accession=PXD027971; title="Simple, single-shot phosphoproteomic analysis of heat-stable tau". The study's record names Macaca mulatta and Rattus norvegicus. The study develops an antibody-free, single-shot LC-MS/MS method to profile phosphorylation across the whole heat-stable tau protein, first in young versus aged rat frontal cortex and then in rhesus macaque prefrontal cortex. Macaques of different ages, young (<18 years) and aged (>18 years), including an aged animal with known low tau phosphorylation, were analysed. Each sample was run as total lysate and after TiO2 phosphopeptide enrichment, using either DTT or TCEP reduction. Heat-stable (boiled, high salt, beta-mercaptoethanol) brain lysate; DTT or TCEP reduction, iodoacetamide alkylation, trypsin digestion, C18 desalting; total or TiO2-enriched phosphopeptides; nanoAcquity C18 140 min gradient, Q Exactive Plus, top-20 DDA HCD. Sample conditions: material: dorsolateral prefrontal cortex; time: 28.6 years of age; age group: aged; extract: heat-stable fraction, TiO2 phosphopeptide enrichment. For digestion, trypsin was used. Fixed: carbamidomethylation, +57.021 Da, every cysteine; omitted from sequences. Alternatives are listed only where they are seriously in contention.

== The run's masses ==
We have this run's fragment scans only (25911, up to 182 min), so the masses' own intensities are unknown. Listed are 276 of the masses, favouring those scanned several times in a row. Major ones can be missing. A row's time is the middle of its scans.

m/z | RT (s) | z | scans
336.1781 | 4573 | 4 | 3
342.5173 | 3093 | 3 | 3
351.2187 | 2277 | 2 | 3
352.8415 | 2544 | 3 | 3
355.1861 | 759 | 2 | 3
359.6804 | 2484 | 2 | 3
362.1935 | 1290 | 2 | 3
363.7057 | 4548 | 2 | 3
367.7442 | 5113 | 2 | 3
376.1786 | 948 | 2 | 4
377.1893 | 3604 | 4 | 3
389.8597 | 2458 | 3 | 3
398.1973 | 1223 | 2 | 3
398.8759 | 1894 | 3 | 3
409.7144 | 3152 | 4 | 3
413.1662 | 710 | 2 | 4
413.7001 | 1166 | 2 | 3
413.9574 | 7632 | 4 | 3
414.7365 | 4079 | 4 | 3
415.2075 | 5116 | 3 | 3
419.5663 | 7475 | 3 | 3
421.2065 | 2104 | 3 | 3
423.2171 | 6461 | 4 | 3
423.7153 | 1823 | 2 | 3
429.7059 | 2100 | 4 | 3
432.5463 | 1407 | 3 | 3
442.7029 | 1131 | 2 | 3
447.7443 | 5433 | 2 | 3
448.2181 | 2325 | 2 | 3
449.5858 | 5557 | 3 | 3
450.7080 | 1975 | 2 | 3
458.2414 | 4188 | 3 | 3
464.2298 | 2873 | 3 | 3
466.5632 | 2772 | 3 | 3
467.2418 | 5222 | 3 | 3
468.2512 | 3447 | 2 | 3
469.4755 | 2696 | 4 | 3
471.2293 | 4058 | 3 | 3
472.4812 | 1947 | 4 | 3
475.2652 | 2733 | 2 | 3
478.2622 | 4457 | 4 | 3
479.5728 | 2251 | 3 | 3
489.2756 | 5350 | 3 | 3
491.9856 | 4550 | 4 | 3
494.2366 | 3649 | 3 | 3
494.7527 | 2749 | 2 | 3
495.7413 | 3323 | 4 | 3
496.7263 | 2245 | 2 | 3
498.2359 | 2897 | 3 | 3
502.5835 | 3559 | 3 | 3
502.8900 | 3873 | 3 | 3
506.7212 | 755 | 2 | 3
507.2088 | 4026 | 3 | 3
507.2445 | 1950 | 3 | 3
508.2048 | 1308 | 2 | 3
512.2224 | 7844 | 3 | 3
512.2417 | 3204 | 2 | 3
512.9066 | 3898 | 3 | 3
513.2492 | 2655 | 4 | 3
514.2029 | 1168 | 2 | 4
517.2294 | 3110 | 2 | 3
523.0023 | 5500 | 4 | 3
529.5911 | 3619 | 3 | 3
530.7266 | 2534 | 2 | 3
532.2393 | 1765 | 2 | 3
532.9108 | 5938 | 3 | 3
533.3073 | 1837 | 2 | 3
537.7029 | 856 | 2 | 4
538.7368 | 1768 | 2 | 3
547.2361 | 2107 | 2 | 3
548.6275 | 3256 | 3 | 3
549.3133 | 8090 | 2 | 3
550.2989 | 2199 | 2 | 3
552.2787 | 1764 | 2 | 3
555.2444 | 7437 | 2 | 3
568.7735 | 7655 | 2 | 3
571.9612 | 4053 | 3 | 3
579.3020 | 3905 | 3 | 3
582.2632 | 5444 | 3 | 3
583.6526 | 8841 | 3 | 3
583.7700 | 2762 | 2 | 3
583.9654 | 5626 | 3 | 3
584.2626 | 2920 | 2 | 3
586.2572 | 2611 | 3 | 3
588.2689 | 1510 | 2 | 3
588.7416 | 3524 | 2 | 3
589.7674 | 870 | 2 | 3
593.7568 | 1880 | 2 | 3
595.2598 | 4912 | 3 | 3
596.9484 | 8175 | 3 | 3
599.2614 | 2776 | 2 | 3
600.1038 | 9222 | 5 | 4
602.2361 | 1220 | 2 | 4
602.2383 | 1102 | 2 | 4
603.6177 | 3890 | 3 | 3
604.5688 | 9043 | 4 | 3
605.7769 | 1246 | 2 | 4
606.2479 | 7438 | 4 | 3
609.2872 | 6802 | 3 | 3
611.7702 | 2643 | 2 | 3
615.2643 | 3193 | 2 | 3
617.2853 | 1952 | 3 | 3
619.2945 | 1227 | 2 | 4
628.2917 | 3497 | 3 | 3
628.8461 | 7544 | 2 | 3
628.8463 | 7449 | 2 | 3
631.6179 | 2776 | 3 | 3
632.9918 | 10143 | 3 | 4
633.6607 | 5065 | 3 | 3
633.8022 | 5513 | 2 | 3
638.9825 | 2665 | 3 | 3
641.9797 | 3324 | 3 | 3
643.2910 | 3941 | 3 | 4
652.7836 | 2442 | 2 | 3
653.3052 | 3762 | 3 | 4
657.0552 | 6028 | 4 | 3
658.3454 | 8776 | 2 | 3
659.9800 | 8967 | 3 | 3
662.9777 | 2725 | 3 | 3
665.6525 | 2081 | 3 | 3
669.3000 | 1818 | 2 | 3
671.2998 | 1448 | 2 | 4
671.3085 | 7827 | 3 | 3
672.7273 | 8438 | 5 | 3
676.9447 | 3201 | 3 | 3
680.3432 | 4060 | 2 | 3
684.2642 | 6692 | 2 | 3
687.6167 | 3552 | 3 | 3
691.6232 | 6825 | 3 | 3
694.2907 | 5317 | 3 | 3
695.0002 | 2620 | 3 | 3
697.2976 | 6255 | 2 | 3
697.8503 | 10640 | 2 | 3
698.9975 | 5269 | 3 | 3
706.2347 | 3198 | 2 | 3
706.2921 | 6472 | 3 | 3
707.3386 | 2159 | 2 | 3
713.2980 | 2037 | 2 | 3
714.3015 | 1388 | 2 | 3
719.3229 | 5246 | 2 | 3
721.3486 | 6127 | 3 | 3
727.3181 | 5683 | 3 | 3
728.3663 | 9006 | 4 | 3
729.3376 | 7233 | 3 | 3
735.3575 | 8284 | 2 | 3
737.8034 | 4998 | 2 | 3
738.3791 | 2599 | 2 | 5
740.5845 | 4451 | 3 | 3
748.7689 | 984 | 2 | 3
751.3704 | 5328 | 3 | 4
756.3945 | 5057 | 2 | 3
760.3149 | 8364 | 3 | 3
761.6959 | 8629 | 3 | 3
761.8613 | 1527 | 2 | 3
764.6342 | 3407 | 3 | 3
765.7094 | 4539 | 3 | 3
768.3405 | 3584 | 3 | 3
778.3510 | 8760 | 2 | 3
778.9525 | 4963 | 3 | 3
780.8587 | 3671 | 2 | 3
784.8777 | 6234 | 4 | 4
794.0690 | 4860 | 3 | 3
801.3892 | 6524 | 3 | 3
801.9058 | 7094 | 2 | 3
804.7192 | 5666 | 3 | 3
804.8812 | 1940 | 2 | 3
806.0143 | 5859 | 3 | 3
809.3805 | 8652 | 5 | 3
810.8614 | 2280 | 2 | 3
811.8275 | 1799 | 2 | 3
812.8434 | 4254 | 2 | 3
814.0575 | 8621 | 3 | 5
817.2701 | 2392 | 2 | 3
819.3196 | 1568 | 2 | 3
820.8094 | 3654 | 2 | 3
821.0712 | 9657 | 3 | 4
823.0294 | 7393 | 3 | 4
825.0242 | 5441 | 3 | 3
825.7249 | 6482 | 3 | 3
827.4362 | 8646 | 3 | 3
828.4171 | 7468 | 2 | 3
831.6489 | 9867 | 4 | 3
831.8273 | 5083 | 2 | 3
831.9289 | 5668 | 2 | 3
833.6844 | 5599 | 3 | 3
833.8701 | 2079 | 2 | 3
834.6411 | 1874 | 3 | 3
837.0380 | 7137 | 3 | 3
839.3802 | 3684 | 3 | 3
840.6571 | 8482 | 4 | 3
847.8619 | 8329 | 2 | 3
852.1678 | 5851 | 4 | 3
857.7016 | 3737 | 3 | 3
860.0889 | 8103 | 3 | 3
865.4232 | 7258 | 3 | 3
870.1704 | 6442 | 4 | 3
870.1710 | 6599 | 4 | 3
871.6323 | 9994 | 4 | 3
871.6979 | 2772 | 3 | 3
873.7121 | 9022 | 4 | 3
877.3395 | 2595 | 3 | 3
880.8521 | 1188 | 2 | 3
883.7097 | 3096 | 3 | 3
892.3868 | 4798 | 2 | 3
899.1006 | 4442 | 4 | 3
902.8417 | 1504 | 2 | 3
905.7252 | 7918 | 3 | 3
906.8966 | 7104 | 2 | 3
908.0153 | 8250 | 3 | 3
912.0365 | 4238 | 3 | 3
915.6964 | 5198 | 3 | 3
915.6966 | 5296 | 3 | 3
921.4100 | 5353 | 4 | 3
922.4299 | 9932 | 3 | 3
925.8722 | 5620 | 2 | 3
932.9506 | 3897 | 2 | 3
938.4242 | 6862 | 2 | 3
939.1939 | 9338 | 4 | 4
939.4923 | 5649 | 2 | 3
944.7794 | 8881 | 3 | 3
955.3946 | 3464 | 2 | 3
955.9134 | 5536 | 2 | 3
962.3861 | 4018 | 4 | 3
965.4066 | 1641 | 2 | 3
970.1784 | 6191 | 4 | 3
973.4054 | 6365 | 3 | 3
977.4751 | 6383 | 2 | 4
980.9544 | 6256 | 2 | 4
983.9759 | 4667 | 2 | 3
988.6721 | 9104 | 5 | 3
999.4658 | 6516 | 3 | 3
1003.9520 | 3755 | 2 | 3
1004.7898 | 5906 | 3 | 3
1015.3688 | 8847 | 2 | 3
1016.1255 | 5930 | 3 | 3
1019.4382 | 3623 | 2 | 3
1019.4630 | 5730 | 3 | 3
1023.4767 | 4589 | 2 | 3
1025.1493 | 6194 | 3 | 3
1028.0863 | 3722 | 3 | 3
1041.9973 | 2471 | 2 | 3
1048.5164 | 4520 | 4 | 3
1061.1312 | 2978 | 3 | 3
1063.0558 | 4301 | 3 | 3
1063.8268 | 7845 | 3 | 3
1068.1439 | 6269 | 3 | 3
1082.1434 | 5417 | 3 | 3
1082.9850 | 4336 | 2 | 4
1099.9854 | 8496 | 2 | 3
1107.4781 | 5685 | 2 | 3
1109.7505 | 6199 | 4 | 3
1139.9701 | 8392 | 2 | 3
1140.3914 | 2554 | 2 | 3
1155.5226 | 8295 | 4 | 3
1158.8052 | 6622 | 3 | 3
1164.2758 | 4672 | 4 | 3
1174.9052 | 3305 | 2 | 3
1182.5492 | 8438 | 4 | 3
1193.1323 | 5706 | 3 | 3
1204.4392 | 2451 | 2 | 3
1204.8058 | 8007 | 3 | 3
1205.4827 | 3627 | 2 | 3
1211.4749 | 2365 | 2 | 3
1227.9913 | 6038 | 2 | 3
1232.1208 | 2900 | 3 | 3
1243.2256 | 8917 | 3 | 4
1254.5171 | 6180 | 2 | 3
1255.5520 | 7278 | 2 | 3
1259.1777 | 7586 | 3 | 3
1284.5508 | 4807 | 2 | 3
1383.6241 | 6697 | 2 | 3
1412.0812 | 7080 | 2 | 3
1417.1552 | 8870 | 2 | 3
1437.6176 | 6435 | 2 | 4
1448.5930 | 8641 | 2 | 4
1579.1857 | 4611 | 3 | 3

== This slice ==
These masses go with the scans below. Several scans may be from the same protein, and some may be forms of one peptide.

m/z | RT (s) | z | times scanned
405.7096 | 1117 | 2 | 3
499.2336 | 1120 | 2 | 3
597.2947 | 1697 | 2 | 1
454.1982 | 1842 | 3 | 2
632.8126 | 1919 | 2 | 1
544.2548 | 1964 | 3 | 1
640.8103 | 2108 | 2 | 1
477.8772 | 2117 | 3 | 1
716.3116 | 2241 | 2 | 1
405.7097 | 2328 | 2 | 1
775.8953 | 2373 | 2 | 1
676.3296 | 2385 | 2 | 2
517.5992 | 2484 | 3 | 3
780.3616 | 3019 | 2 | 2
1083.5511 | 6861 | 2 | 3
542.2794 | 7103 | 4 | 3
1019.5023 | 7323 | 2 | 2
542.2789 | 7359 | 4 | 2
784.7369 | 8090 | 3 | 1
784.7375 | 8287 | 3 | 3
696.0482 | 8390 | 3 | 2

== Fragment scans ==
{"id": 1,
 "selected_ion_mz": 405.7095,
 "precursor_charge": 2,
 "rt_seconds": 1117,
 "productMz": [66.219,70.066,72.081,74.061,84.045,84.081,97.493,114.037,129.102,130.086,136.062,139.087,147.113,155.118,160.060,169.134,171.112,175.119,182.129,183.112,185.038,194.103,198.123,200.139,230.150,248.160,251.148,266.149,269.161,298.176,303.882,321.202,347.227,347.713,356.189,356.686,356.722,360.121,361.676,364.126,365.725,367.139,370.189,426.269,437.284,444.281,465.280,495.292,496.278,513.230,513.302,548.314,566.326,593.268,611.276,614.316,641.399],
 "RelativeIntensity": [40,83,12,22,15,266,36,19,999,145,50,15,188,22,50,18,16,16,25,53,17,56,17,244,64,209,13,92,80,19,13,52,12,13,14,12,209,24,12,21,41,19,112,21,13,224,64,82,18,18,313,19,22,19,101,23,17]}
Ion assignments: y1 +K (147.11), y2 +T (248.16), y3 +V (347.23), y4 +P (444.28), y5 +S(+79.97) (611.28), y6++ +K (370.19), b2 +AK (200.14), b3 +S(+79.97) (367.14), y1-H2O (129.10), y1-NH3 (130.09), y2-H2O (230.15), y4-H2O (426.27), y5-H3PO4 (513.30), y5-H2O (593.27), y6-H3PO4 (641.40), y6-H3PO4++ (321.20), y6-NH3++ (361.68), b2-H2O (182.13), b2-NH3 (183.11), b3-H3PO4 (269.16), b5-H3PO4 (465.28), b6-H3PO4 (566.33), parent-H3PO4++ (356.72), internal PVT (298.18), internal S(+79.97)PV (364.13), imm P (70.07), imm V (72.08), imm T (74.06), imm K-NH3 (84.08)
Match: AKS(+79.97)PVTK (very strong, 98%)
Source protein: Neurofilament medium polypeptide (NEFM, F6XT64)

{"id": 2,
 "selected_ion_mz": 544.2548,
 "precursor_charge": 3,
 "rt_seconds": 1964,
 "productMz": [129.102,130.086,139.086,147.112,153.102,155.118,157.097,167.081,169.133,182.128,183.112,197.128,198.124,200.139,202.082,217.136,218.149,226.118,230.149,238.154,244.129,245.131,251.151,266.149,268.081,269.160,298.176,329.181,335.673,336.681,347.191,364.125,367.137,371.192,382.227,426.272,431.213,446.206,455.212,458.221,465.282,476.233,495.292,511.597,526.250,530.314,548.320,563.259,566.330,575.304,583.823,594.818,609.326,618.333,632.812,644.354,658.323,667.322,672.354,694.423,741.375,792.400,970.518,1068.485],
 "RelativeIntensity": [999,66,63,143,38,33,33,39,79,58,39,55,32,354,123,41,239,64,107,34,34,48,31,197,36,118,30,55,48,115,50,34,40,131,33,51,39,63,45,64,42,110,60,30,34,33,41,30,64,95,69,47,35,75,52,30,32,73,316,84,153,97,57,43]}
Relative to scan 1, this peptide measures about 820.34 Da heavier. Shared peaks include scan 1's b2, b3 and y1. Shifted by that mass: scan 1's y2 to 1068.49 (y9 here).
Ion assignments: y1 +K (147.11), y2 +A (218.15), y3 +E (347.19), y4 +E (476.23), y5 +V (575.30), y6 +P (672.35), y6++ (336.68), y9 +TKS(+79.97) (1068.49), y11++ +PV (632.81), b2 +AK (200.14), b3 +S(+79.97) (367.14), b5 +PV (563.26), b7 +TK (792.40), y1-H2O (129.10), y1-NH3 (130.09), y3-H2O (329.18), y4-H2O (458.22), y7-H3PO4 (741.38), y7-H3PO4++ (371.19), y9-H3PO4 (970.52), y11-H3PO4++ (583.82), y12-H3PO4++ (667.32), b2-H2O (182.13), b2-NH3 (183.11), b3-H3PO4 (269.16), b5-H3PO4 (465.28), b6-H3PO4 (566.33), b7-H3PO4 (694.42), b8-H3PO4++ (431.21), b12-H3PO4++ (658.32), parent-H3PO4+++ (511.60), internal PV-CO (169.13), internal PV (197.13), internal TK (230.15), internal PVT (298.18), internal S(+79.97)PV (364.13), internal PVTK (426.27), internal PVEE (455.21), internal PVEEA (526.25)
Match: AKS(+79.97)PVTKS(+79.97)PVEEAK (very strong, 99%)
Source protein: Neurofilament medium polypeptide (NEFM, F6XT64)

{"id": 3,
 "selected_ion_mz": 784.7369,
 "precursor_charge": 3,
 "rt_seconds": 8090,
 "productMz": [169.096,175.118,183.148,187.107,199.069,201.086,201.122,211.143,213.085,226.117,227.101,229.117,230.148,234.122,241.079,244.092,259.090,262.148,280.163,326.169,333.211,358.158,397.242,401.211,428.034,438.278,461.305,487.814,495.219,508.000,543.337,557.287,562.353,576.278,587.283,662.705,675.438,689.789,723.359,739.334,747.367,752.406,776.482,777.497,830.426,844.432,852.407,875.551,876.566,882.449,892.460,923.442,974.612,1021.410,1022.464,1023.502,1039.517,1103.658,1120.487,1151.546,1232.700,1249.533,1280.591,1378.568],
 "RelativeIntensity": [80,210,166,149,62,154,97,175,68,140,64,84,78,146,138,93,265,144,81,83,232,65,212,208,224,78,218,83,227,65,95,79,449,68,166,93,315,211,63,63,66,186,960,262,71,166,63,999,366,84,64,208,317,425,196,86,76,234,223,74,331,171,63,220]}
Ion assignments: y3 +SVK (333.21), y4 +K (461.31), y5 +T (562.35), y6 +I (675.44), y7 +T (776.48), y8 +V (875.55), y8++ (438.28), y9 +V (974.61), y9++ (487.81), y10 +E (1103.66), y11 +E (1232.70), b2 +AE (201.09), b9 (1021.41), b10 +V (1120.49), b11 +E (1249.53), b12 +E (1378.57), b12++ (689.79), b7-H3PO4 (723.36), b8-H3PO4 (852.41), b9-H3PO4 (923.44), b11-H3PO4 (1151.55), b11-H3PO4++ (576.28), b12-H3PO4 (1280.59), internal SV-H2O (169.10), internal SV (187.11), internal VT (201.12), internal VE (229.12), internal TK (230.15), internal EE-H2O (241.08), internal EE (259.09), internal VEE (358.16)
Match: AES(+79.97)PVKEEAVEEVVTITKSVK (very strong, 99%)
Source protein: Neurofilament medium polypeptide (NEFM, F6XT64)

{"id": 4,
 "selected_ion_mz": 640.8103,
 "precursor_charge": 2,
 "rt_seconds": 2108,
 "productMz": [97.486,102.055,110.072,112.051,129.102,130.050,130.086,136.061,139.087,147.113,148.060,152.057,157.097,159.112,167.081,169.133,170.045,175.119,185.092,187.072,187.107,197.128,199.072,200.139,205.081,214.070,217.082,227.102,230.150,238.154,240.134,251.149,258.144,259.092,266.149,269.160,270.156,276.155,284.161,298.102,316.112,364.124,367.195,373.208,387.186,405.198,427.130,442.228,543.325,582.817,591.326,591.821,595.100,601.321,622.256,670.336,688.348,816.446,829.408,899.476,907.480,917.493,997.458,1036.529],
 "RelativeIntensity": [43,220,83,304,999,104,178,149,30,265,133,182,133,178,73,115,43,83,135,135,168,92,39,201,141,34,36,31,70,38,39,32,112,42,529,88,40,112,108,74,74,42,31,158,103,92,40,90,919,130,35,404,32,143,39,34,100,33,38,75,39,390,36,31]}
Ion assignments: y1 +K (147.11), y2 +E (276.16), y3 +E (405.20), y5 +PV (601.32), y6 +S (688.35), y7 +K (816.45), y8 +T (917.49), b3 +S(+79.97)PV (364.12), y1-H2O (129.10), y1-NH3 (130.09), y2-H2O (258.14), y3-H2O (387.19), y6-H2O (670.34), y8-H2O (899.48), b2-H3PO4 (167.08), b3-H3PO4 (266.15), b4-H3PO4 (367.20), b9-H3PO4 (907.48), b10-H3PO4 (1036.53), parent-H3PO4++ (591.82), internal SPV (284.16), imm E (102.06)
Match: S(+79.97)PVTKSPVEEK (strong, 95%)
Source protein: Neurofilament medium polypeptide (NEFM, F6XT64)

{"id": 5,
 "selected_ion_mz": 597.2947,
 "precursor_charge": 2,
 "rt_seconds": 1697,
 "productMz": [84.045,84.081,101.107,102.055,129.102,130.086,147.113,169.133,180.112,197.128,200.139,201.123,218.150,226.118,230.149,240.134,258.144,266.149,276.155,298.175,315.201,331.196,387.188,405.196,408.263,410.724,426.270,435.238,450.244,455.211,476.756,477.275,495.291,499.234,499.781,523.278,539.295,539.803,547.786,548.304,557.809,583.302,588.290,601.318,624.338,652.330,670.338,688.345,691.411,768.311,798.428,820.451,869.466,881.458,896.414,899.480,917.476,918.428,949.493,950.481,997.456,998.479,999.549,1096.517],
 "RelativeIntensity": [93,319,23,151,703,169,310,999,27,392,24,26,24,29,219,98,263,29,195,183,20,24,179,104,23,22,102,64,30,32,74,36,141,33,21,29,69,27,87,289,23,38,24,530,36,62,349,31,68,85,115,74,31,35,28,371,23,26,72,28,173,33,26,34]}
Against scan 4, this peptide measures about 87.03 Da lighter. Shared peaks include scan 4's y1, y2, y3 and y5.
Ion assignments: y1 +K (147.11), y2 +E (276.16), y3 +E (405.20), y5 +PV (601.32), y6 +S(+79.97) (768.31), y7 +K (896.41), y8 +T (997.46), y8++ (499.23), y9 +V (1096.52), b2 +PV (197.13), b3 +T (298.18), b4 +K (426.27), b8 (918.43), y1-H2O (129.10), y1-NH3 (130.09), y2-H2O (258.14), y3-H2O (387.19), y5-H2O (583.30), y6-H3PO4 (670.34), y7-H3PO4 (798.43), y8-H3PO4 (899.48), y8-H3PO4++ (450.24), y9-H3PO4++ (499.78), b4-H2O (408.26), b5-H3PO4 (495.29), b7-H3PO4 (691.41), b8-H3PO4 (820.45), b9-H3PO4 (949.49), a2 (169.13), parent-H3PO4++ (548.30), parent-H2O++ (588.29), internal VT (201.12), internal TK (230.15), internal PVEE (455.21), imm E-H2O (84.05), imm K-NH3 (84.08), imm K (101.11), imm E (102.06)
Match: PVTKS(+79.97)PVEEK (very strong, 99%)
Source protein: Neurofilament medium polypeptide (NEFM, F6XT64)

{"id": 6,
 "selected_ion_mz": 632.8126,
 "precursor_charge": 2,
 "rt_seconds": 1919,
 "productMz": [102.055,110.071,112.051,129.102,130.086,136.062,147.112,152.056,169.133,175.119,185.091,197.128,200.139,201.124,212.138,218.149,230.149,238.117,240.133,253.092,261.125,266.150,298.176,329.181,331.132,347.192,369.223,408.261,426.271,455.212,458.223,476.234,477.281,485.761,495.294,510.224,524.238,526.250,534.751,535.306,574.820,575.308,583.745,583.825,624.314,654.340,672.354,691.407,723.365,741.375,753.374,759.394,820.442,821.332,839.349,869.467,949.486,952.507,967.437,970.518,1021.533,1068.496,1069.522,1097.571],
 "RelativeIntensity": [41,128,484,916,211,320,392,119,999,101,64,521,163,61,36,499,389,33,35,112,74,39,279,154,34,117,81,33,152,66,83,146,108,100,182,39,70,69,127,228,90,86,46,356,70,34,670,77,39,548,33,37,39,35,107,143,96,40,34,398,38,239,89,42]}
Relative to scan 2, the neutral mass is about 366.13 Da lighter. Recurring here: scan 2's y1, y2, y3, y4, y6 and y9. Shifted by that mass: that scan's b5 to 197.13 (b2 here), b7 to 426.27 (b4 here).
Ion assignments: y1 +K (147.11), y2 +A (218.15), y3 +E (347.19), y4 +E (476.23), y6 +PV (672.35), y7 +S(+79.97) (839.35), y9 +TK (1068.50), y9++ (534.75), b2 +PV (197.13), b3 +T (298.18), b4 +K (426.27), b9++ (524.24), y1-H2O (129.10), y1-NH3 (130.09), y2-H2O (200.14), y2-NH3 (201.12), y3-H2O (329.18), y4-H2O (458.22), y6-H2O (654.34), y7-H3PO4 (741.38), y8-H3PO4 (869.47), y9-H3PO4 (970.52), y9-H3PO4++ (485.76), b4-H2O (408.26), b5-H3PO4 (495.29), b7-H3PO4 (691.41), a2 (169.13), parent-H3PO4++ (583.83), internal TK-H2O (212.14), internal TK (230.15), internal PVEE (455.21), internal PVEEA (526.25), imm E (102.06)
Match: PVTKS(+79.97)PVEEAK (very strong, 99%)
Source protein: Neurofilament medium polypeptide (NEFM, F6XT64)

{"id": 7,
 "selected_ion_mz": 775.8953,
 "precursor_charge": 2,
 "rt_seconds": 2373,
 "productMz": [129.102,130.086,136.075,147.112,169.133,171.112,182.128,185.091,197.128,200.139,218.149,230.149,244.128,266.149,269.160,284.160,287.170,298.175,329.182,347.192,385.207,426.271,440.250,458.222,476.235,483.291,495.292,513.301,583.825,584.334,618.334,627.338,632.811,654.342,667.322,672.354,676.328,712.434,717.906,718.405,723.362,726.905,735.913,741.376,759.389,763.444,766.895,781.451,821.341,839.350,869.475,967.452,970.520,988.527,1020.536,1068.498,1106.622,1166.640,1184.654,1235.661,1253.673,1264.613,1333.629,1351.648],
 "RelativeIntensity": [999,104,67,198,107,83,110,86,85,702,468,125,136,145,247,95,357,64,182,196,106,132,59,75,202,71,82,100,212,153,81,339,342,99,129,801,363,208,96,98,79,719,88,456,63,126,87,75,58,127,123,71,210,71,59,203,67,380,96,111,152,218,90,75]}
Against scan 2, the neutral mass is about 79.97 Da lighter. The peaks in common include scan 2's b2, y1, y2, y3, y4, y6, y9 and y11++. Shifted by that mass: scan 2's b3 to 287.17, b5 to 483.29, b7 to 712.43.
Ion assignments: y1 +K (147.11), y2 +A (218.15), y3 +E (347.19), y4 +E (476.24), y6 +PV (672.35), y7 +S(+79.97) (839.35), y8 +K (967.45), y9 +T (1068.50), y11 +PV (1264.61), y11++ (632.81), y12 +S (1351.65), y12++ (676.33), b2 +AK (200.14), b3 +S (287.17), b5 +PV (483.29), b6 +T (584.33), b7 +K (712.43), b12 (1333.63), b12++ (667.32), y1-H2O (129.10), y1-NH3 (130.09), y3-H2O (329.18), y4-H2O (458.22), y6-H2O (654.34), y7-H3PO4 (741.38), y7-H2O (821.34), y8-H3PO4 (869.48), y9-H3PO4 (970.52), y11-H3PO4 (1166.64), y11-H3PO4++ (583.83), y12-H3PO4 (1253.67), y12-H3PO4++ (627.34), b2-H2O (182.13), b3-H2O (269.16), b8-H3PO4 (781.45), b11-H3PO4 (1106.62), b12-H3PO4 (1235.66), b12-H3PO4++ (618.33), parent-H3PO4++ (726.91), parent-H2O++ (766.90), internal PV-CO (169.13), internal SP (185.09), internal PV (197.13), internal TK (230.15), internal SPV-H2O (266.15), internal SPV (284.16), internal PVT (298.18), internal SPVT (385.21), internal PVTK (426.27)
Match: AKSPVTKS(+79.97)PVEEAK (very strong, 99%)
Source protein: Neurofilament medium polypeptide (NEFM, F6XT64)

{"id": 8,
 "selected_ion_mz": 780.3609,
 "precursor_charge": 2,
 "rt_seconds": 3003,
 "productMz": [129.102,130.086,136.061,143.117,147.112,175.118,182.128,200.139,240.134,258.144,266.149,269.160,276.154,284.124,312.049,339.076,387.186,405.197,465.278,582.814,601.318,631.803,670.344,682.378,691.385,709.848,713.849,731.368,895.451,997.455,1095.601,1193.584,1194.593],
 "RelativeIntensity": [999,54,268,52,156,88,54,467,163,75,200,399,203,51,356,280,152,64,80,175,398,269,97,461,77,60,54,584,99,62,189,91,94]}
Relative to scan 4, this peptide measures about 279.10 Da heavier. The peaks in common include that scan's y1, y2, y3 and y5.
Ion assignments: y1 +K (147.11), y2 +E (276.15), y3 +E (405.20), y5 +PV (601.32), y8 +TKS(+79.97) (997.46), y10 +PV (1193.58), b2 +AK (200.14), y1-H2O (129.10), y1-NH3 (130.09), y2-H2O (258.14), y3-H2O (387.19), y6-H3PO4 (670.34), y10-H3PO4 (1095.60), y11-H3PO4++ (631.80), b2-H2O (182.13), b3-H3PO4 (269.16), b5-H3PO4 (465.28), parent-H3PO4++ (731.37), y10 M+1 (1194.59)
Match: AKS(+79.97)PVTKS(+79.97)PVEEK (strong, 95%); else AKS(+79.97)PVT(+79.97)KSPVEEK (very weak, 5%)
Positional isomers that this scan does not fully resolve.
Source protein: Neurofilament medium polypeptide (NEFM, F6XT64)

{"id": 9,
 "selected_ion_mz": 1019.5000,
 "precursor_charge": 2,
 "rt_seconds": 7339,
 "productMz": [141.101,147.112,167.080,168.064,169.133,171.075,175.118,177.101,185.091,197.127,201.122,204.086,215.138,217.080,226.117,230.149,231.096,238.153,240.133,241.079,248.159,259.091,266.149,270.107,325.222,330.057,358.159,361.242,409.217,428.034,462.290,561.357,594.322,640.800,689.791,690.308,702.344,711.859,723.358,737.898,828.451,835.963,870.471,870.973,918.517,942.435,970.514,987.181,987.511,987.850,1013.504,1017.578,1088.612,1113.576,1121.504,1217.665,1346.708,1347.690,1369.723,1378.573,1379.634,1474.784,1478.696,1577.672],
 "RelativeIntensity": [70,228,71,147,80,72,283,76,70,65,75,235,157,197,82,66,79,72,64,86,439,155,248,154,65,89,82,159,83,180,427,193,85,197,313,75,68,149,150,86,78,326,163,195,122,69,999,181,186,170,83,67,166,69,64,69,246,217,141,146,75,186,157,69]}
Compared with scan 3, this peptide measures about 314.20 Da lighter. The peaks in common include that scan's b12 and b12++. Shifted by that mass: scan 3's y6 to 361.24 (y3 here), y7 to 462.29 (y4 here), y8 to 561.36 (y5 here), y11 to 918.52 (y8 here).
Ion assignments: y1 +K (147.11), y2 +T (248.16), y3 +I (361.24), y4 +T (462.29), y5 +V (561.36), y8 +EEV (918.52), y9 +V (1017.58), y10 +A (1088.61), y11 +E (1217.67), y12 +E (1346.71), y13 +K (1474.78), y13++ (737.90), y15++ +PV (835.96), b12 (1378.57), b12++ (689.79), y2-H2O (230.15), y16-H3PO4++ (870.47), b3-H3PO4 (270.11), b6-H3PO4 (594.32), b7-H3PO4 (723.36), b12-H3PO4++ (640.80), parent-H3PO4++ (970.51), internal PV-CO (169.13), internal PV (197.13), internal VT (201.12), internal TI (215.14), internal EE-CO (231.10), internal EE-H2O (241.08), internal EE (259.09), internal PVK (325.22), internal VEE (358.16), y16-H3PO4++ M+1 (870.97)
Match: AES(+79.97)PVKEEAVEEVVTITK (very strong, 99%)
Source protein: Neurofilament medium polypeptide (NEFM, F6XT64)

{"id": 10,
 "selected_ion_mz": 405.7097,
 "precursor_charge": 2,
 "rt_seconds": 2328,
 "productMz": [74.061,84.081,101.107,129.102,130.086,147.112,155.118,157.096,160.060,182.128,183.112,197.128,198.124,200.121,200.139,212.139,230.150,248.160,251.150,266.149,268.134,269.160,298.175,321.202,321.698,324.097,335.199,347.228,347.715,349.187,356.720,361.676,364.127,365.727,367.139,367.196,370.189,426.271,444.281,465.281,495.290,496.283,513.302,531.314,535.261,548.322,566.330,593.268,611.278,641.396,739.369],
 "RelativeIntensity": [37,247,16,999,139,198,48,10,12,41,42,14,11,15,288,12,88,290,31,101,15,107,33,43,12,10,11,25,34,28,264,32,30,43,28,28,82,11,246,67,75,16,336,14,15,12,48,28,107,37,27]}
The same precursor as scan 1, but 20 min later. The peaks in common include scan 1's b2, b3, y1, y2, y3, y4, y5 and y6++.
Ion assignments: y1 +K (147.11), y2 +T (248.16), y3 +V (347.23), y4 +P (444.28), y5 +S(+79.97) (611.28), y6 +K (739.37), y6++ (370.19), b2 +AK (200.14), b3 +S(+79.97) (367.14), y1-H2O (129.10), y1-NH3 (130.09), y2-H2O (230.15), y4-H2O (426.27), y5-H3PO4 (513.30), y5-H2O (593.27), y6-H3PO4 (641.40), y6-H3PO4++ (321.20), y6-NH3++ (361.68), b2-H2O (182.13), b2-NH3 (183.11), b3-H3PO4 (269.16), b5-H3PO4 (465.28), b6-H3PO4 (566.33), parent-H3PO4++ (356.72), internal PV (197.13), internal PVT (298.18), internal S(+79.97)PV (364.13), imm T (74.06), imm K-NH3 (84.08), imm K (101.11)
Match: AKS(+79.97)PVTK (very strong, 98%)
Source protein: Neurofilament medium polypeptide (NEFM, F6XT64)

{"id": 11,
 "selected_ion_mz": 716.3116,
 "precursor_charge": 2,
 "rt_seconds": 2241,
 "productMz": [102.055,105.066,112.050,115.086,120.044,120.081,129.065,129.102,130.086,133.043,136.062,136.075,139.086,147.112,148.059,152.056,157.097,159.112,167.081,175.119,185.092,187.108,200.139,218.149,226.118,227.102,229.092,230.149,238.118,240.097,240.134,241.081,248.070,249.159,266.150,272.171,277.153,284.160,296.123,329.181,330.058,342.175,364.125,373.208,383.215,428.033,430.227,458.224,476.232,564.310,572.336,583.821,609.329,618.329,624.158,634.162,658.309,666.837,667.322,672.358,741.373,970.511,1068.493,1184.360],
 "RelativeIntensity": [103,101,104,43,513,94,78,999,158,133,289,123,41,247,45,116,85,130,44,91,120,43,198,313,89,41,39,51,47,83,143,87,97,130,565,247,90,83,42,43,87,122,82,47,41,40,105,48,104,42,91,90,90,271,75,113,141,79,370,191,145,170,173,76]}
Relative to scan 7, the neutral mass is about 119.17 Da lighter. Recurring here: scan 7's y1, y2, y4, y6 and y9. Shifted by that mass: scan 7's b5 to 364.13 (b3 here).
Ion assignments: y1 +K (147.11), y2 +A (218.15), y4 +EE (476.23), y6 +PV (672.36), y9 +TKS(+79.97) (1068.49), b3 +S(+79.97)PV (364.13), y1-H2O (129.10), y1-NH3 (130.09), y2-H2O (200.14), y3-H2O (329.18), y4-H2O (458.22), y7-H3PO4 (741.37), y9-H3PO4 (970.51), y11-H3PO4++ (583.82), b2-H3PO4 (167.08), b3-H3PO4 (266.15), parent-H3PO4++ (667.32), imm E (102.06)
Match: S(+79.97)PVTKS(+79.97)PVEEAK (very strong, 99%)
Source protein: Neurofilament medium polypeptide (NEFM, F6XT64)

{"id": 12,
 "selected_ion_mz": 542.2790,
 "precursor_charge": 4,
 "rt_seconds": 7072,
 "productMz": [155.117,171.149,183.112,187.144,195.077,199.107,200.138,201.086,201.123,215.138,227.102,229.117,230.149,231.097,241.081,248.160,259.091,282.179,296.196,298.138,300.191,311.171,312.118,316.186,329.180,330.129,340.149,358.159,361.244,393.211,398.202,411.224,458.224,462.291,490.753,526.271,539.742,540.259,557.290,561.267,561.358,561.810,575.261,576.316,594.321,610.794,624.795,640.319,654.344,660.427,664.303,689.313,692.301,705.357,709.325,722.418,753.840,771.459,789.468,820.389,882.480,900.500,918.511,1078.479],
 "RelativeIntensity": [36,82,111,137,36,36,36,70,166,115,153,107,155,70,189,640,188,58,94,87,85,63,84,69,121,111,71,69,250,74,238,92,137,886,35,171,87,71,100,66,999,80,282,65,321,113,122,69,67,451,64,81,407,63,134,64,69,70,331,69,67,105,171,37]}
Compared with scan 9, the neutral mass is about 128.10 Da heavier. Shared peaks include that scan's y2, y3, y4, y5 and y8. Moved by the same mass, divided by the ion's charge: that scan's b12++ to 753.84 (b13++ here).
Ion assignments: y2 +TK (248.16), y3 +I (361.24), y4 +T (462.29), y5 +V (561.36), y6 +V (660.43), y7 +E (789.47), y8 +E (918.51), b2 +KA (200.14), b3 +E (329.18), b6 +S(+79.97)PV (692.30), b7 +K (820.39), b9 +EE (1078.48), b9++ (539.74), b10++ +A (575.26), b11++ +V (624.80), b12++ +E (689.31), b13++ +E (753.84), b17+++ (640.32), y2-H2O (230.15), y7-H2O (771.46), y8-H2O (900.50), b2-NH3 (183.11), b3-H2O (311.17), b4-H3PO4 (398.20), b6-H3PO4 (594.32), b7-H3PO4 (722.42), b9-H3PO4++ (490.75), b10-H3PO4++ (526.27), a6 (664.30), internal TI-CO (187.14), internal AE (201.09), internal VT (201.12), internal TI (215.14), internal VE (229.12), internal EE-CO (231.10), internal EE-H2O (241.08), internal EE (259.09), internal VVT-H2O (282.18), internal VVT (300.19), internal EEA-H2O (312.12), internal TIT (316.19), internal EEA (330.13), internal VEE-H2O (340.15), internal VEE (358.16), internal KEEA (458.22), internal PVKEEA (654.34)
Match: KAES(+79.97)PVKEEAVEEVVTITK (very strong, 99%)
Source protein: Neurofilament medium polypeptide (NEFM, F6XT64)

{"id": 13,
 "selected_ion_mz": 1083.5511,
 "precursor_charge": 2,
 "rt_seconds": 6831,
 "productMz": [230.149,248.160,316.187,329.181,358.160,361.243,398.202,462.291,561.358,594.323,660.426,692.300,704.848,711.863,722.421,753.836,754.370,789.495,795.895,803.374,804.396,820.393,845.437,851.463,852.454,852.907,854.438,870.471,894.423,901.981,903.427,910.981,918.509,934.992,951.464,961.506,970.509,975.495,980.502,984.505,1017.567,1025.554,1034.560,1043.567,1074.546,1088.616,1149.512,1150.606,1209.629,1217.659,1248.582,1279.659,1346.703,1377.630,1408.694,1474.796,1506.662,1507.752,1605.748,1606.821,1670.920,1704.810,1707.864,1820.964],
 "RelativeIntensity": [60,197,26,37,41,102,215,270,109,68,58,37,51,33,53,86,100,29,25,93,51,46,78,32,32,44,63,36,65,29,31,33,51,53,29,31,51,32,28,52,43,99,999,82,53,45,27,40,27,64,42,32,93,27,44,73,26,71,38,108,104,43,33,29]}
Same neutral mass as scan 12, at another charge, but 4 min earlier. Shared peaks include that scan's b7, b13++, y2, y3, y4, y5, y6 and y8.
Ion assignments: y2 +TK (248.16), y3 +I (361.24), y4 +T (462.29), y5 +V (561.36), y6 +V (660.43), y8 +EE (918.51), y10 +AV (1088.62), y11 +E (1217.66), y12 +E (1346.70), y13 +K (1474.80), y15 +PV (1670.92), b3 +KAE (329.18), b6 +S(+79.97)PV (692.30), b7 +K (820.39), b10 +EEA (1149.51), b11 +V (1248.58), b12 +E (1377.63), b13 +E (1506.66), b13++ (753.84), b14 +V (1605.75), b14++ (803.37), b15 +V (1704.81), b15++ (852.91), b16++ +T (903.43), y2-H2O (230.15), y16-H3PO4++ (870.47), y17-H3PO4++ (934.99), y18-H3PO4++ (970.51), b4-H3PO4 (398.20), b6-H3PO4 (594.32), b7-H3PO4 (722.42), b8-H3PO4 (851.46), b9-H3PO4 (980.50), b11-H3PO4 (1150.61), b12-H3PO4 (1279.66), b13-H3PO4 (1408.69), b13-H3PO4++ (704.85), b14-H3PO4 (1507.75), b15-H3PO4 (1606.82), b16-H3PO4 (1707.86), b16-H3PO4++ (854.44), b16-H2O++ (894.42), b17-H3PO4 (1820.96), b17-H3PO4++ (910.98), b17-NH3++ (951.46), b18-H3PO4++ (961.51), parent-H3PO4++ (1034.56), parent-H2O++ (1074.55), internal TIT (316.19), internal VEE (358.16)
Match: KAES(+79.97)PVKEEAVEEVVTITK (very strong, 99%)
Source protein: Neurofilament medium polypeptide (NEFM, F6XT64)

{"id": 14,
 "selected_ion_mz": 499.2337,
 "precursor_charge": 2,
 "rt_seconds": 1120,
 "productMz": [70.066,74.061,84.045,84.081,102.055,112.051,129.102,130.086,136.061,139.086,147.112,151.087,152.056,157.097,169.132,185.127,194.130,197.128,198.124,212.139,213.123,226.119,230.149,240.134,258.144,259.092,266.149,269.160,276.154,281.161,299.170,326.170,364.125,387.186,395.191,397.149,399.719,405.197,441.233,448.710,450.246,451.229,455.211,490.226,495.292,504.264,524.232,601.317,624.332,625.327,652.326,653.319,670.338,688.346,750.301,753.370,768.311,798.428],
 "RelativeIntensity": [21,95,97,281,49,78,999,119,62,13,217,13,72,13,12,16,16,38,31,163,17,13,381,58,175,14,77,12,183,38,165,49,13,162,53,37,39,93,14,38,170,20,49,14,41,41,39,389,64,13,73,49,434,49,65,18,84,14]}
Against scan 5, the neutral mass is about 196.12 Da lighter. Shared peaks include that scan's y1, y2, y3, y5 and y6. Moved by the same mass: scan 5's b4 to 230.15 (b2 here).
Ion assignments: y1 +K (147.11), y2 +E (276.15), y3 +E (405.20), y4 +V (504.26), y5 +P (601.32), y6 +S(+79.97) (768.31), y7++ +K (448.71), b2 +TK (230.15), b3 +S(+79.97) (397.15), y1-H2O (129.10), y1-NH3 (130.09), y2-H2O (258.14), y3-H2O (387.19), y6-H3PO4 (670.34), y6-H2O (750.30), y7-H3PO4 (798.43), y7-H3PO4++ (399.72), b2-H2O (212.14), b2-NH3 (213.12), b3-H3PO4 (299.17), b5-H3PO4 (495.29), b6-H3PO4 (624.33), b7-H3PO4 (753.37), a1 (74.06), parent-H3PO4++ (450.25), parent-H2O++ (490.23), internal PV-CO (169.13), internal PV (197.13), internal EE (259.09), internal PVE (326.17), internal S(+79.97)PV (364.13), internal PVEE (455.21), imm P (70.07), imm E-H2O (84.05), imm K-NH3 (84.08), imm E (102.06)
Match: TKS(+79.97)PVEEK (very strong, 99%)
Source protein: Neurofilament medium polypeptide (NEFM, F6XT64)

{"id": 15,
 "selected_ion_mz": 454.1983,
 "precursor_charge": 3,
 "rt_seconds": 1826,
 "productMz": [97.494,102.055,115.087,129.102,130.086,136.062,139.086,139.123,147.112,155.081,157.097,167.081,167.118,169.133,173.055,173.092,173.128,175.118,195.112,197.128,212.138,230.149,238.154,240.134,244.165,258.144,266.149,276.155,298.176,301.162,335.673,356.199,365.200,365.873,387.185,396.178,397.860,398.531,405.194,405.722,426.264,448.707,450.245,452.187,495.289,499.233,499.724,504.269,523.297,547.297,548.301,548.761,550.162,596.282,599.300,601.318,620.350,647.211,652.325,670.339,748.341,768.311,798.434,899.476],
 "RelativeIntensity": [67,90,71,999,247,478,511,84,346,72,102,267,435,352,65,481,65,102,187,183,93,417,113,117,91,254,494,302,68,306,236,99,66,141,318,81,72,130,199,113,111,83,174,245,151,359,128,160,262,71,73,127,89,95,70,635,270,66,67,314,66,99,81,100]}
Against scan 4, this peptide measures about 79.97 Da heavier. Recurring here: scan 4's y1, y2, y3 and y5. Moved by the same mass: that scan's y6 to 768.31.
Ion assignments: y1 +K (147.11), y2 +E (276.16), y3 +E (405.19), y4 +V (504.27), y5 +P (601.32), y5++ (301.16), y6 +S(+79.97) (768.31), y7++ +K (448.71), y8++ +T (499.23), y9++ +V (548.76), y10+++ +P (398.53), y1-H2O (129.10), y1-NH3 (130.09), y2-H2O (258.14), y3-H2O (387.19), y6-H3PO4 (670.34), y6-H3PO4++ (335.67), y7-H3PO4 (798.43), y8-H3PO4 (899.48), y8-H3PO4++ (450.25), y10-H3PO4++ (548.30), b2-H3PO4 (167.08), b3-H3PO4 (266.15), b5-H3PO4 (495.29), internal PV-CO (169.13), internal PV (197.13), internal TK-H2O (212.14), internal TK (230.15), internal PVT (298.18), imm E (102.06)
Match: S(+79.97)PVTKS(+79.97)PVEEK (very strong, 99%)
Source protein: Neurofilament medium polypeptide (NEFM, F6XT64)

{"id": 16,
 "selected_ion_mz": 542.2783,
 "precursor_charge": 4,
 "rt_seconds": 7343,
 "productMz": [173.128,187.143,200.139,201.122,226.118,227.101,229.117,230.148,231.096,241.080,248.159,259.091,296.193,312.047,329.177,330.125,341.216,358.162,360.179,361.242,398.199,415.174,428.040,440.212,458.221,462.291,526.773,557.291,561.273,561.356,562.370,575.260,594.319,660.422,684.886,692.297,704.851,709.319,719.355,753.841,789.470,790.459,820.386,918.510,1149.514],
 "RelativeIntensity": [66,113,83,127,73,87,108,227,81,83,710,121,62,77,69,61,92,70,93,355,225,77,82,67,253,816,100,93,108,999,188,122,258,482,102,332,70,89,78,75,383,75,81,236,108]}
Same precursor as scan 12, but 5 min later. Recurring here: scan 12's b13++, y2, y3, y4, y5, y6, y7 and y8.
Ion assignments: y2 +TK (248.16), y3 +I (361.24), y4 +T (462.29), y5 +V (561.36), y6 +V (660.42), y7 +E (789.47), y8 +E (918.51), b2 +KA (200.14), b3 +E (329.18), b6 +S(+79.97)PV (692.30), b7 +K (820.39), b10 +EEA (1149.51), b10++ (575.26), b13++ +VEE (753.84), y2-H2O (230.15), b4-H3PO4 (398.20), b6-H3PO4 (594.32), b13-H3PO4++ (704.85), internal VT-CO (173.13), internal VT (201.12), internal VE (229.12), internal EE-CO (231.10), internal EE-H2O (241.08), internal EE (259.09), internal EEA (330.13), internal KEEA (458.22)
Match: KAES(+79.97)PVKEEAVEEVVTITK (very strong, 99%)
Source protein: Neurofilament medium polypeptide (NEFM, F6XT64)

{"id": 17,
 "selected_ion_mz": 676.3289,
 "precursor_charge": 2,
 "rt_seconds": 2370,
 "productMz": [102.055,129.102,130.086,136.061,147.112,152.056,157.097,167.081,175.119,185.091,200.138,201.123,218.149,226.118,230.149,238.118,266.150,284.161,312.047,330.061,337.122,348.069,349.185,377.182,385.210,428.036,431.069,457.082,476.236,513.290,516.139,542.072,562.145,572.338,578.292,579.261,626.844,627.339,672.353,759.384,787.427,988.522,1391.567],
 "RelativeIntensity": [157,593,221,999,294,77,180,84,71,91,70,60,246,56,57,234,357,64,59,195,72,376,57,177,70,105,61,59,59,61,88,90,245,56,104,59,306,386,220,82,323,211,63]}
Compared with scan 11, the neutral mass is about 79.97 Da lighter. The peaks in common include scan 11's y1, y2, y4 and y6. Shifted by that mass: scan 11's y9 to 988.52.
Ion assignments: y1 +K (147.11), y2 +A (218.15), y4 +EE (476.24), y6 +PV (672.35), y7 +S (759.38), y9 +TK (988.52), y1-H2O (129.10), y1-NH3 (130.09), y2-H2O (200.14), y2-NH3 (201.12), b2-H3PO4 (167.08), b3-H3PO4 (266.15), parent-H3PO4++ (627.34), internal SPV (284.16), imm E (102.06)
Match: S(+79.97)PVTKSPVEEAK (strong, 95%)
Source protein: Neurofilament medium polypeptide (NEFM, F6XT64)

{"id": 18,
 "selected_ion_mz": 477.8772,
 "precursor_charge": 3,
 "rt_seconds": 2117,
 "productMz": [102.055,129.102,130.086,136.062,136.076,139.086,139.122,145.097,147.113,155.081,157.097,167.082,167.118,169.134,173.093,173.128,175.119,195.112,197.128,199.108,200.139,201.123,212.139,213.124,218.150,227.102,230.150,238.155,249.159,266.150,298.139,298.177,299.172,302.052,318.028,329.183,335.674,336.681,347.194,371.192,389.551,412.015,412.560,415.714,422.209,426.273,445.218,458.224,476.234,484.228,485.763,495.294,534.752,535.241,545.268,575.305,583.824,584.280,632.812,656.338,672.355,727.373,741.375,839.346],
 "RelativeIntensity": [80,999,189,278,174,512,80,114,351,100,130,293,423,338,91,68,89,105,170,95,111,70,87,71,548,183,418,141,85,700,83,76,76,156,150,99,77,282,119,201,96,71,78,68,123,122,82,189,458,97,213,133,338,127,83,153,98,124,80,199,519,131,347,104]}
Same neutral mass as scan 11, in a different charge state, but 2 min earlier. Shared peaks include that scan's y1, y2, y4 and y6.
Ion assignments: y1 +K (147.11), y2 +A (218.15), y3 +E (347.19), y4 +E (476.23), y5 +V (575.31), y6 +P (672.36), y6++ (336.68), y7 +S(+79.97) (839.35), y8++ +K (484.23), y9++ +T (534.75), y10++ +V (584.28), y11++ +P (632.81), y11+++ (422.21), y1-H2O (129.10), y1-NH3 (130.09), y2-H2O (200.14), y2-NH3 (201.12), y3-H2O (329.18), y4-H2O (458.22), y7-H3PO4 (741.38), y7-H3PO4++ (371.19), y9-H3PO4++ (485.76), y11-H3PO4++ (583.82), b2-H3PO4 (167.08), b3-H3PO4 (266.15), b5-H3PO4 (495.29), parent-H3PO4+++ (445.22), internal PV-CO (169.13), internal PV (197.13), internal TK-H2O (212.14), internal TK (230.15), internal PVT (298.18), internal PVTK (426.27), imm E (102.06)
Match: S(+79.97)PVTKS(+79.97)PVEEAK (very strong, 99%)
Source protein: Neurofilament medium polypeptide (NEFM, F6XT64)

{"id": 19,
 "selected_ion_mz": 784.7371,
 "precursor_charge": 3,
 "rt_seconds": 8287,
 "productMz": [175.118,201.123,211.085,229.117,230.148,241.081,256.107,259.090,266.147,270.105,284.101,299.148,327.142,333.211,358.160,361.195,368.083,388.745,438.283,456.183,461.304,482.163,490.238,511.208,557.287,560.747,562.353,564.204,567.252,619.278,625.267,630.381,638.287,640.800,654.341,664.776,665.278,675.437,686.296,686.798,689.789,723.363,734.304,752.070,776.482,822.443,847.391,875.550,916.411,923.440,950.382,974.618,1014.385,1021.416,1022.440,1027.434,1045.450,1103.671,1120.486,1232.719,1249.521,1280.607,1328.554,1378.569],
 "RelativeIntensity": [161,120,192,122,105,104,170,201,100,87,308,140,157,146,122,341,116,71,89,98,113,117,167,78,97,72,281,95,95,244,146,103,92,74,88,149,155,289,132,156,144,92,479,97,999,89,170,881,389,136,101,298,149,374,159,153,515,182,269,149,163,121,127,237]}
The same precursor as scan 3, but 3 min later. The peaks in common include scan 3's y4, y5, y6, y7, y8, y8++, y9 and y10.
Ion assignments: y3 +SVK (333.21), y4 +K (461.30), y5 +T (562.35), y6 +I (675.44), y7 +T (776.48), y7++ (388.75), y8 +V (875.55), y8++ (438.28), y9 +V (974.62), y10 +E (1103.67), b3 +AES(+79.97) (368.08), b5 +PV (564.20), b8 +KEE (950.38), b9 +A (1021.42), b9++ (511.21), b10 +V (1120.49), b10++ (560.75), b11 +E (1249.52), b11++ (625.27), b12 +E (1378.57), b12++ (689.79), y15-NH3++ (822.44), b3-H3PO4 (270.11), b7-H3PO4 (723.36), b9-H3PO4 (923.44), b12-H3PO4++ (640.80), parent-H3PO4+++ (752.07), internal VT (201.12), internal VE (229.12), internal TK (230.15), internal EE-H2O (241.08), internal EE (259.09), internal VEE (358.16), internal PVKEEA (654.34)
Match: AES(+79.97)PVKEEAVEEVVTITKSVK (very strong, 99%)
Source protein: Neurofilament medium polypeptide (NEFM, F6XT64)

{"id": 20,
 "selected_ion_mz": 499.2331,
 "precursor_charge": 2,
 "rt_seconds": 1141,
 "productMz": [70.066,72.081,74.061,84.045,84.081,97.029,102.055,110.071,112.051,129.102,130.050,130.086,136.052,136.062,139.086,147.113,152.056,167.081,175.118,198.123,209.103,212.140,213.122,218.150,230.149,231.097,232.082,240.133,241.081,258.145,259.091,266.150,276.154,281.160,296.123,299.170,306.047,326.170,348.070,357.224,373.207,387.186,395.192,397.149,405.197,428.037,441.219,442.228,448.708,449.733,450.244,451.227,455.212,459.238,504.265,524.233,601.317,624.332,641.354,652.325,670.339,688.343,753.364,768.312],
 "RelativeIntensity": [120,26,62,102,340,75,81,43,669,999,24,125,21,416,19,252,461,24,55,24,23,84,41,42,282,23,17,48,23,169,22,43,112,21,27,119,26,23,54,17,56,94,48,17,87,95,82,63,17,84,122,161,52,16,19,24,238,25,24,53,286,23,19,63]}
Same precursor as scan 14 and at about the same time. Shared peaks include scan 14's b3, y1, y2, y3, y4, y5, y6 and y7++.
Ion assignments: y1 +K (147.11), y2 +E (276.15), y3 +E (405.20), y4 +V (504.27), y5 +P (601.32), y6 +S(+79.97) (768.31), y7++ +K (448.71), b2 +TK (230.15), b3 +S(+79.97) (397.15), y1-H2O (129.10), y1-NH3 (130.09), y2-H2O (258.15), y3-H2O (387.19), y6-H3PO4 (670.34), b2-H2O (212.14), b2-NH3 (213.12), b3-H3PO4 (299.17), b6-H3PO4 (624.33), a1 (74.06), parent-H3PO4++ (450.24), internal PVE (326.17), internal PVEE (455.21), imm P (70.07), imm V (72.08), imm E-H2O (84.05), imm K-NH3 (84.08), imm E (102.06)
Match: TKS(+79.97)PVEEK (very strong, 99%)
Source protein: Neurofilament medium polypeptide (NEFM, F6XT64)

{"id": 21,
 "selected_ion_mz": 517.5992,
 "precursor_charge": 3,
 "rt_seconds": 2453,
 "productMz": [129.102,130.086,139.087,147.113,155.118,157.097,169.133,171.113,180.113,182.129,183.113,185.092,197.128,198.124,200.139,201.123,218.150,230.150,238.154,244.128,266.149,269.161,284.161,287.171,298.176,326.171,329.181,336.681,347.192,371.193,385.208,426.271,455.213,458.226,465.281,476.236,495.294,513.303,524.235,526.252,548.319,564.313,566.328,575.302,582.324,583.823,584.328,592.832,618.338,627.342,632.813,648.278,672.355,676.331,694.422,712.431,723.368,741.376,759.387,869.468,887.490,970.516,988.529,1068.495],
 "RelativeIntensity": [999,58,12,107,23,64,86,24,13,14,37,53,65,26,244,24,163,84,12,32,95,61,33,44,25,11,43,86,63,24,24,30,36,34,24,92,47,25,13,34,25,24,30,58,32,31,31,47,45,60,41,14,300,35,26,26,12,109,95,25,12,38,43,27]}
Same neutral mass as scan 7, at another charge. The peaks in common include that scan's y1, y2, y3, y4, y6, y9, y11++ and y12++.
Ion assignments: y1 +K (147.11), y2 +A (218.15), y3 +E (347.19), y4 +E (476.24), y5 +V (575.30), y6 +P (672.36), y6++ (336.68), y9 +TKS(+79.97) (1068.50), y11++ +PV (632.81), y12++ +S (676.33), b2 +AK (200.14), b3 +S (287.17), b7 (712.43), y1-H2O (129.10), y1-NH3 (130.09), y2-NH3 (201.12), y3-H2O (329.18), y4-H2O (458.23), y7-H3PO4 (741.38), y7-H3PO4++ (371.19), y8-H3PO4 (869.47), y9-H3PO4 (970.52), y11-H3PO4++ (583.82), y12-H3PO4++ (627.34), b2-H2O (182.13), b2-NH3 (183.11), b3-H2O (269.16), b5-H2O (465.28), b6-H2O (566.33), b6-NH3++ (284.16), b7-H2O (694.42), b12-H3PO4++ (618.34), internal SP-CO (157.10), internal PV-CO (169.13), internal SP (185.09), internal PV (197.13), internal TK (230.15), internal PVT (298.18), internal PVE (326.17), internal SPVT (385.21), internal PVTK (426.27), internal PVEE (455.21), internal PVEEA (526.25), y11-H3PO4++ M+1 (584.33)
Match: AKSPVTKS(+79.97)PVEEAK (moderate, 75%); else AKSPVT(+79.97)KSPVEEAK (very weak, 20%); else AKS(+79.97)PVTKSPVEEAK (very weak, 5%)
Positional isomers that this scan does not fully resolve.
Source protein: Neurofilament medium polypeptide (NEFM, F6XT64)

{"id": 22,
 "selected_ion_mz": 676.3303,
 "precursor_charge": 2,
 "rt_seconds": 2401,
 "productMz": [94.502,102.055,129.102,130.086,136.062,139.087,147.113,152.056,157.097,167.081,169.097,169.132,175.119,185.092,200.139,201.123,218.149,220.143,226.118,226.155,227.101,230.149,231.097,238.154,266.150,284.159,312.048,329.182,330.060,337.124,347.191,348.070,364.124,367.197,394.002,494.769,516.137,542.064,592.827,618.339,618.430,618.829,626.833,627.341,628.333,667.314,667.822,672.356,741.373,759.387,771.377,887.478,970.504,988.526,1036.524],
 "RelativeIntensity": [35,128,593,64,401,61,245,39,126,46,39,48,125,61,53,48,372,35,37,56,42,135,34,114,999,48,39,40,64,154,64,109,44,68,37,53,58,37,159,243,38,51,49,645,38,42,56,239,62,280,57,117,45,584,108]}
Same precursor as scan 17. The peaks in common include scan 17's y1, y2, y6, y7 and y9.
Ion assignments: y1 +K (147.11), y2 +A (218.15), y3 +E (347.19), y6 +PVE (672.36), y7 +S (759.39), y8 +K (887.48), y9 +T (988.53), y9++ (494.77), y11++ +PV (592.83), b3 +S(+79.97)PV (364.12), y1-H2O (129.10), y1-NH3 (130.09), y2-H2O (200.14), y2-NH3 (201.12), y3-H2O (329.18), y7-H2O (741.37), b2-H3PO4 (167.08), b3-H3PO4 (266.15), b4-H3PO4 (367.20), b10-H3PO4 (1036.52), parent-H3PO4++ (627.34), parent-H2O++ (667.31), parent-NH3++ (667.82), internal SP-CO (157.10), internal SP (185.09), internal TK (230.15), internal SPV (284.16), imm E (102.06)
Match: S(+79.97)PVTKSPVEEAK (very strong, 99%)
Source protein: Neurofilament medium polypeptide (NEFM, F6XT64)

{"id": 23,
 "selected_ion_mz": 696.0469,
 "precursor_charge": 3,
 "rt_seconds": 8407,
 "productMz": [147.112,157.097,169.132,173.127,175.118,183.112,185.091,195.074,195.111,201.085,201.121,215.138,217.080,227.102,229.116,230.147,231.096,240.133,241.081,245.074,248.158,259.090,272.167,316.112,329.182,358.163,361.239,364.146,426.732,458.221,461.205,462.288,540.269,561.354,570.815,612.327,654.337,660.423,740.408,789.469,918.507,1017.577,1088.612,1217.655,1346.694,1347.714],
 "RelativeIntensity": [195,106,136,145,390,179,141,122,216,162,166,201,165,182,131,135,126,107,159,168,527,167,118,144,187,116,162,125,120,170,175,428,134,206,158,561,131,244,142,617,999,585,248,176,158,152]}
Relative to scan 16, this peptide measures about 79.97 Da lighter. The peaks in common include that scan's b3, y2, y3, y4, y5, y6, y7 and y8. Shifted by that mass: scan 16's b6 to 612.33.
Ion assignments: y1 +K (147.11), y2 +T (248.16), y3 +I (361.24), y4 +T (462.29), y5 +V (561.35), y6 +V (660.42), y7 +E (789.47), y8 +E (918.51), y9 +V (1017.58), y10 +A (1088.61), y11 +E (1217.66), y12 +E (1346.69), b3 +KAE (329.18), b6 +SPV (612.33), y2-H2O (230.15), b2-NH3 (183.11), internal SP-CO (157.10), internal VT-CO (173.13), internal SP (185.09), internal AE (201.09), internal VT (201.12), internal TI (215.14), internal ES (217.08), internal VE (229.12), internal EE-CO (231.10), internal EE-H2O (241.08), internal EE (259.09), internal KEEA (458.22), internal PVKEEA (654.34)
Match: KAESPVKEEAVEEVVTITK (very strong, 99%)
Source protein: Neurofilament medium polypeptide (NEFM, F6XT64)

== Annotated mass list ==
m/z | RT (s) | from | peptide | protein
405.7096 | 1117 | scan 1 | AKS(+79.97)PVTK | NEFM
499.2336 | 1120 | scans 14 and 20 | TKS(+79.97)PVEEK | NEFM
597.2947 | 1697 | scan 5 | PVTKS(+79.97)PVEEK | NEFM
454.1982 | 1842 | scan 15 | S(+79.97)PVTKS(+79.97)PVEEK | NEFM
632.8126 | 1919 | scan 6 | PVTKS(+79.97)PVEEAK | NEFM
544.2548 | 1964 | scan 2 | AKS(+79.97)PVTKS(+79.97)PVEEAK | NEFM
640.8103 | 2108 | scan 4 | S(+79.97)PVTKSPVEEK | NEFM
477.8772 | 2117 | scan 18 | S(+79.97)PVTKS(+79.97)PVEEAK | NEFM
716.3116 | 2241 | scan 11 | S(+79.97)PVTKS(+79.97)PVEEAK | NEFM
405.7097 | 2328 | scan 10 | AKS(+79.97)PVTK | NEFM
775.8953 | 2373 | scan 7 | AKSPVTKS(+79.97)PVEEAK | NEFM
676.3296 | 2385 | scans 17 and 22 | S(+79.97)PVTKSPVEEAK | NEFM
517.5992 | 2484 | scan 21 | AKSPVTKS(+79.97)PVEEAK (site uncertain) | NEFM
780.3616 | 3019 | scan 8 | AKS(+79.97)PVTKS(+79.97)PVEEK (site uncertain) | NEFM
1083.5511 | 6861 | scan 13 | KAES(+79.97)PVKEEAVEEVVTITK | NEFM
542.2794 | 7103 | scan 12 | KAES(+79.97)PVKEEAVEEVVTITK | NEFM
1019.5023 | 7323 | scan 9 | AES(+79.97)PVKEEAVEEVVTITK | NEFM
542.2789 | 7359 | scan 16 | KAES(+79.97)PVKEEAVEEVVTITK | NEFM
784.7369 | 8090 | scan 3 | AES(+79.97)PVKEEAVEEVVTITKSVK | NEFM
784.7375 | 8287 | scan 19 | AES(+79.97)PVKEEAVEEVVTITKSVK | NEFM
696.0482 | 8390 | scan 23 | KAESPVKEEAVEEVVTITK | NEFM

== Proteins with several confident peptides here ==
- Scans 1, 2, 3, 4, 5, 6, 7, 8, 9, 10, 11, 12, 13, 14, 15, 16, 17, 18, 19, 20, 21, 22 and 23: 11 peptides of Neurofilament medium polypeptide (NEFM, F6XT64). These scans cover residues 629-641, 681-694 and 736-757 of its 919 residues.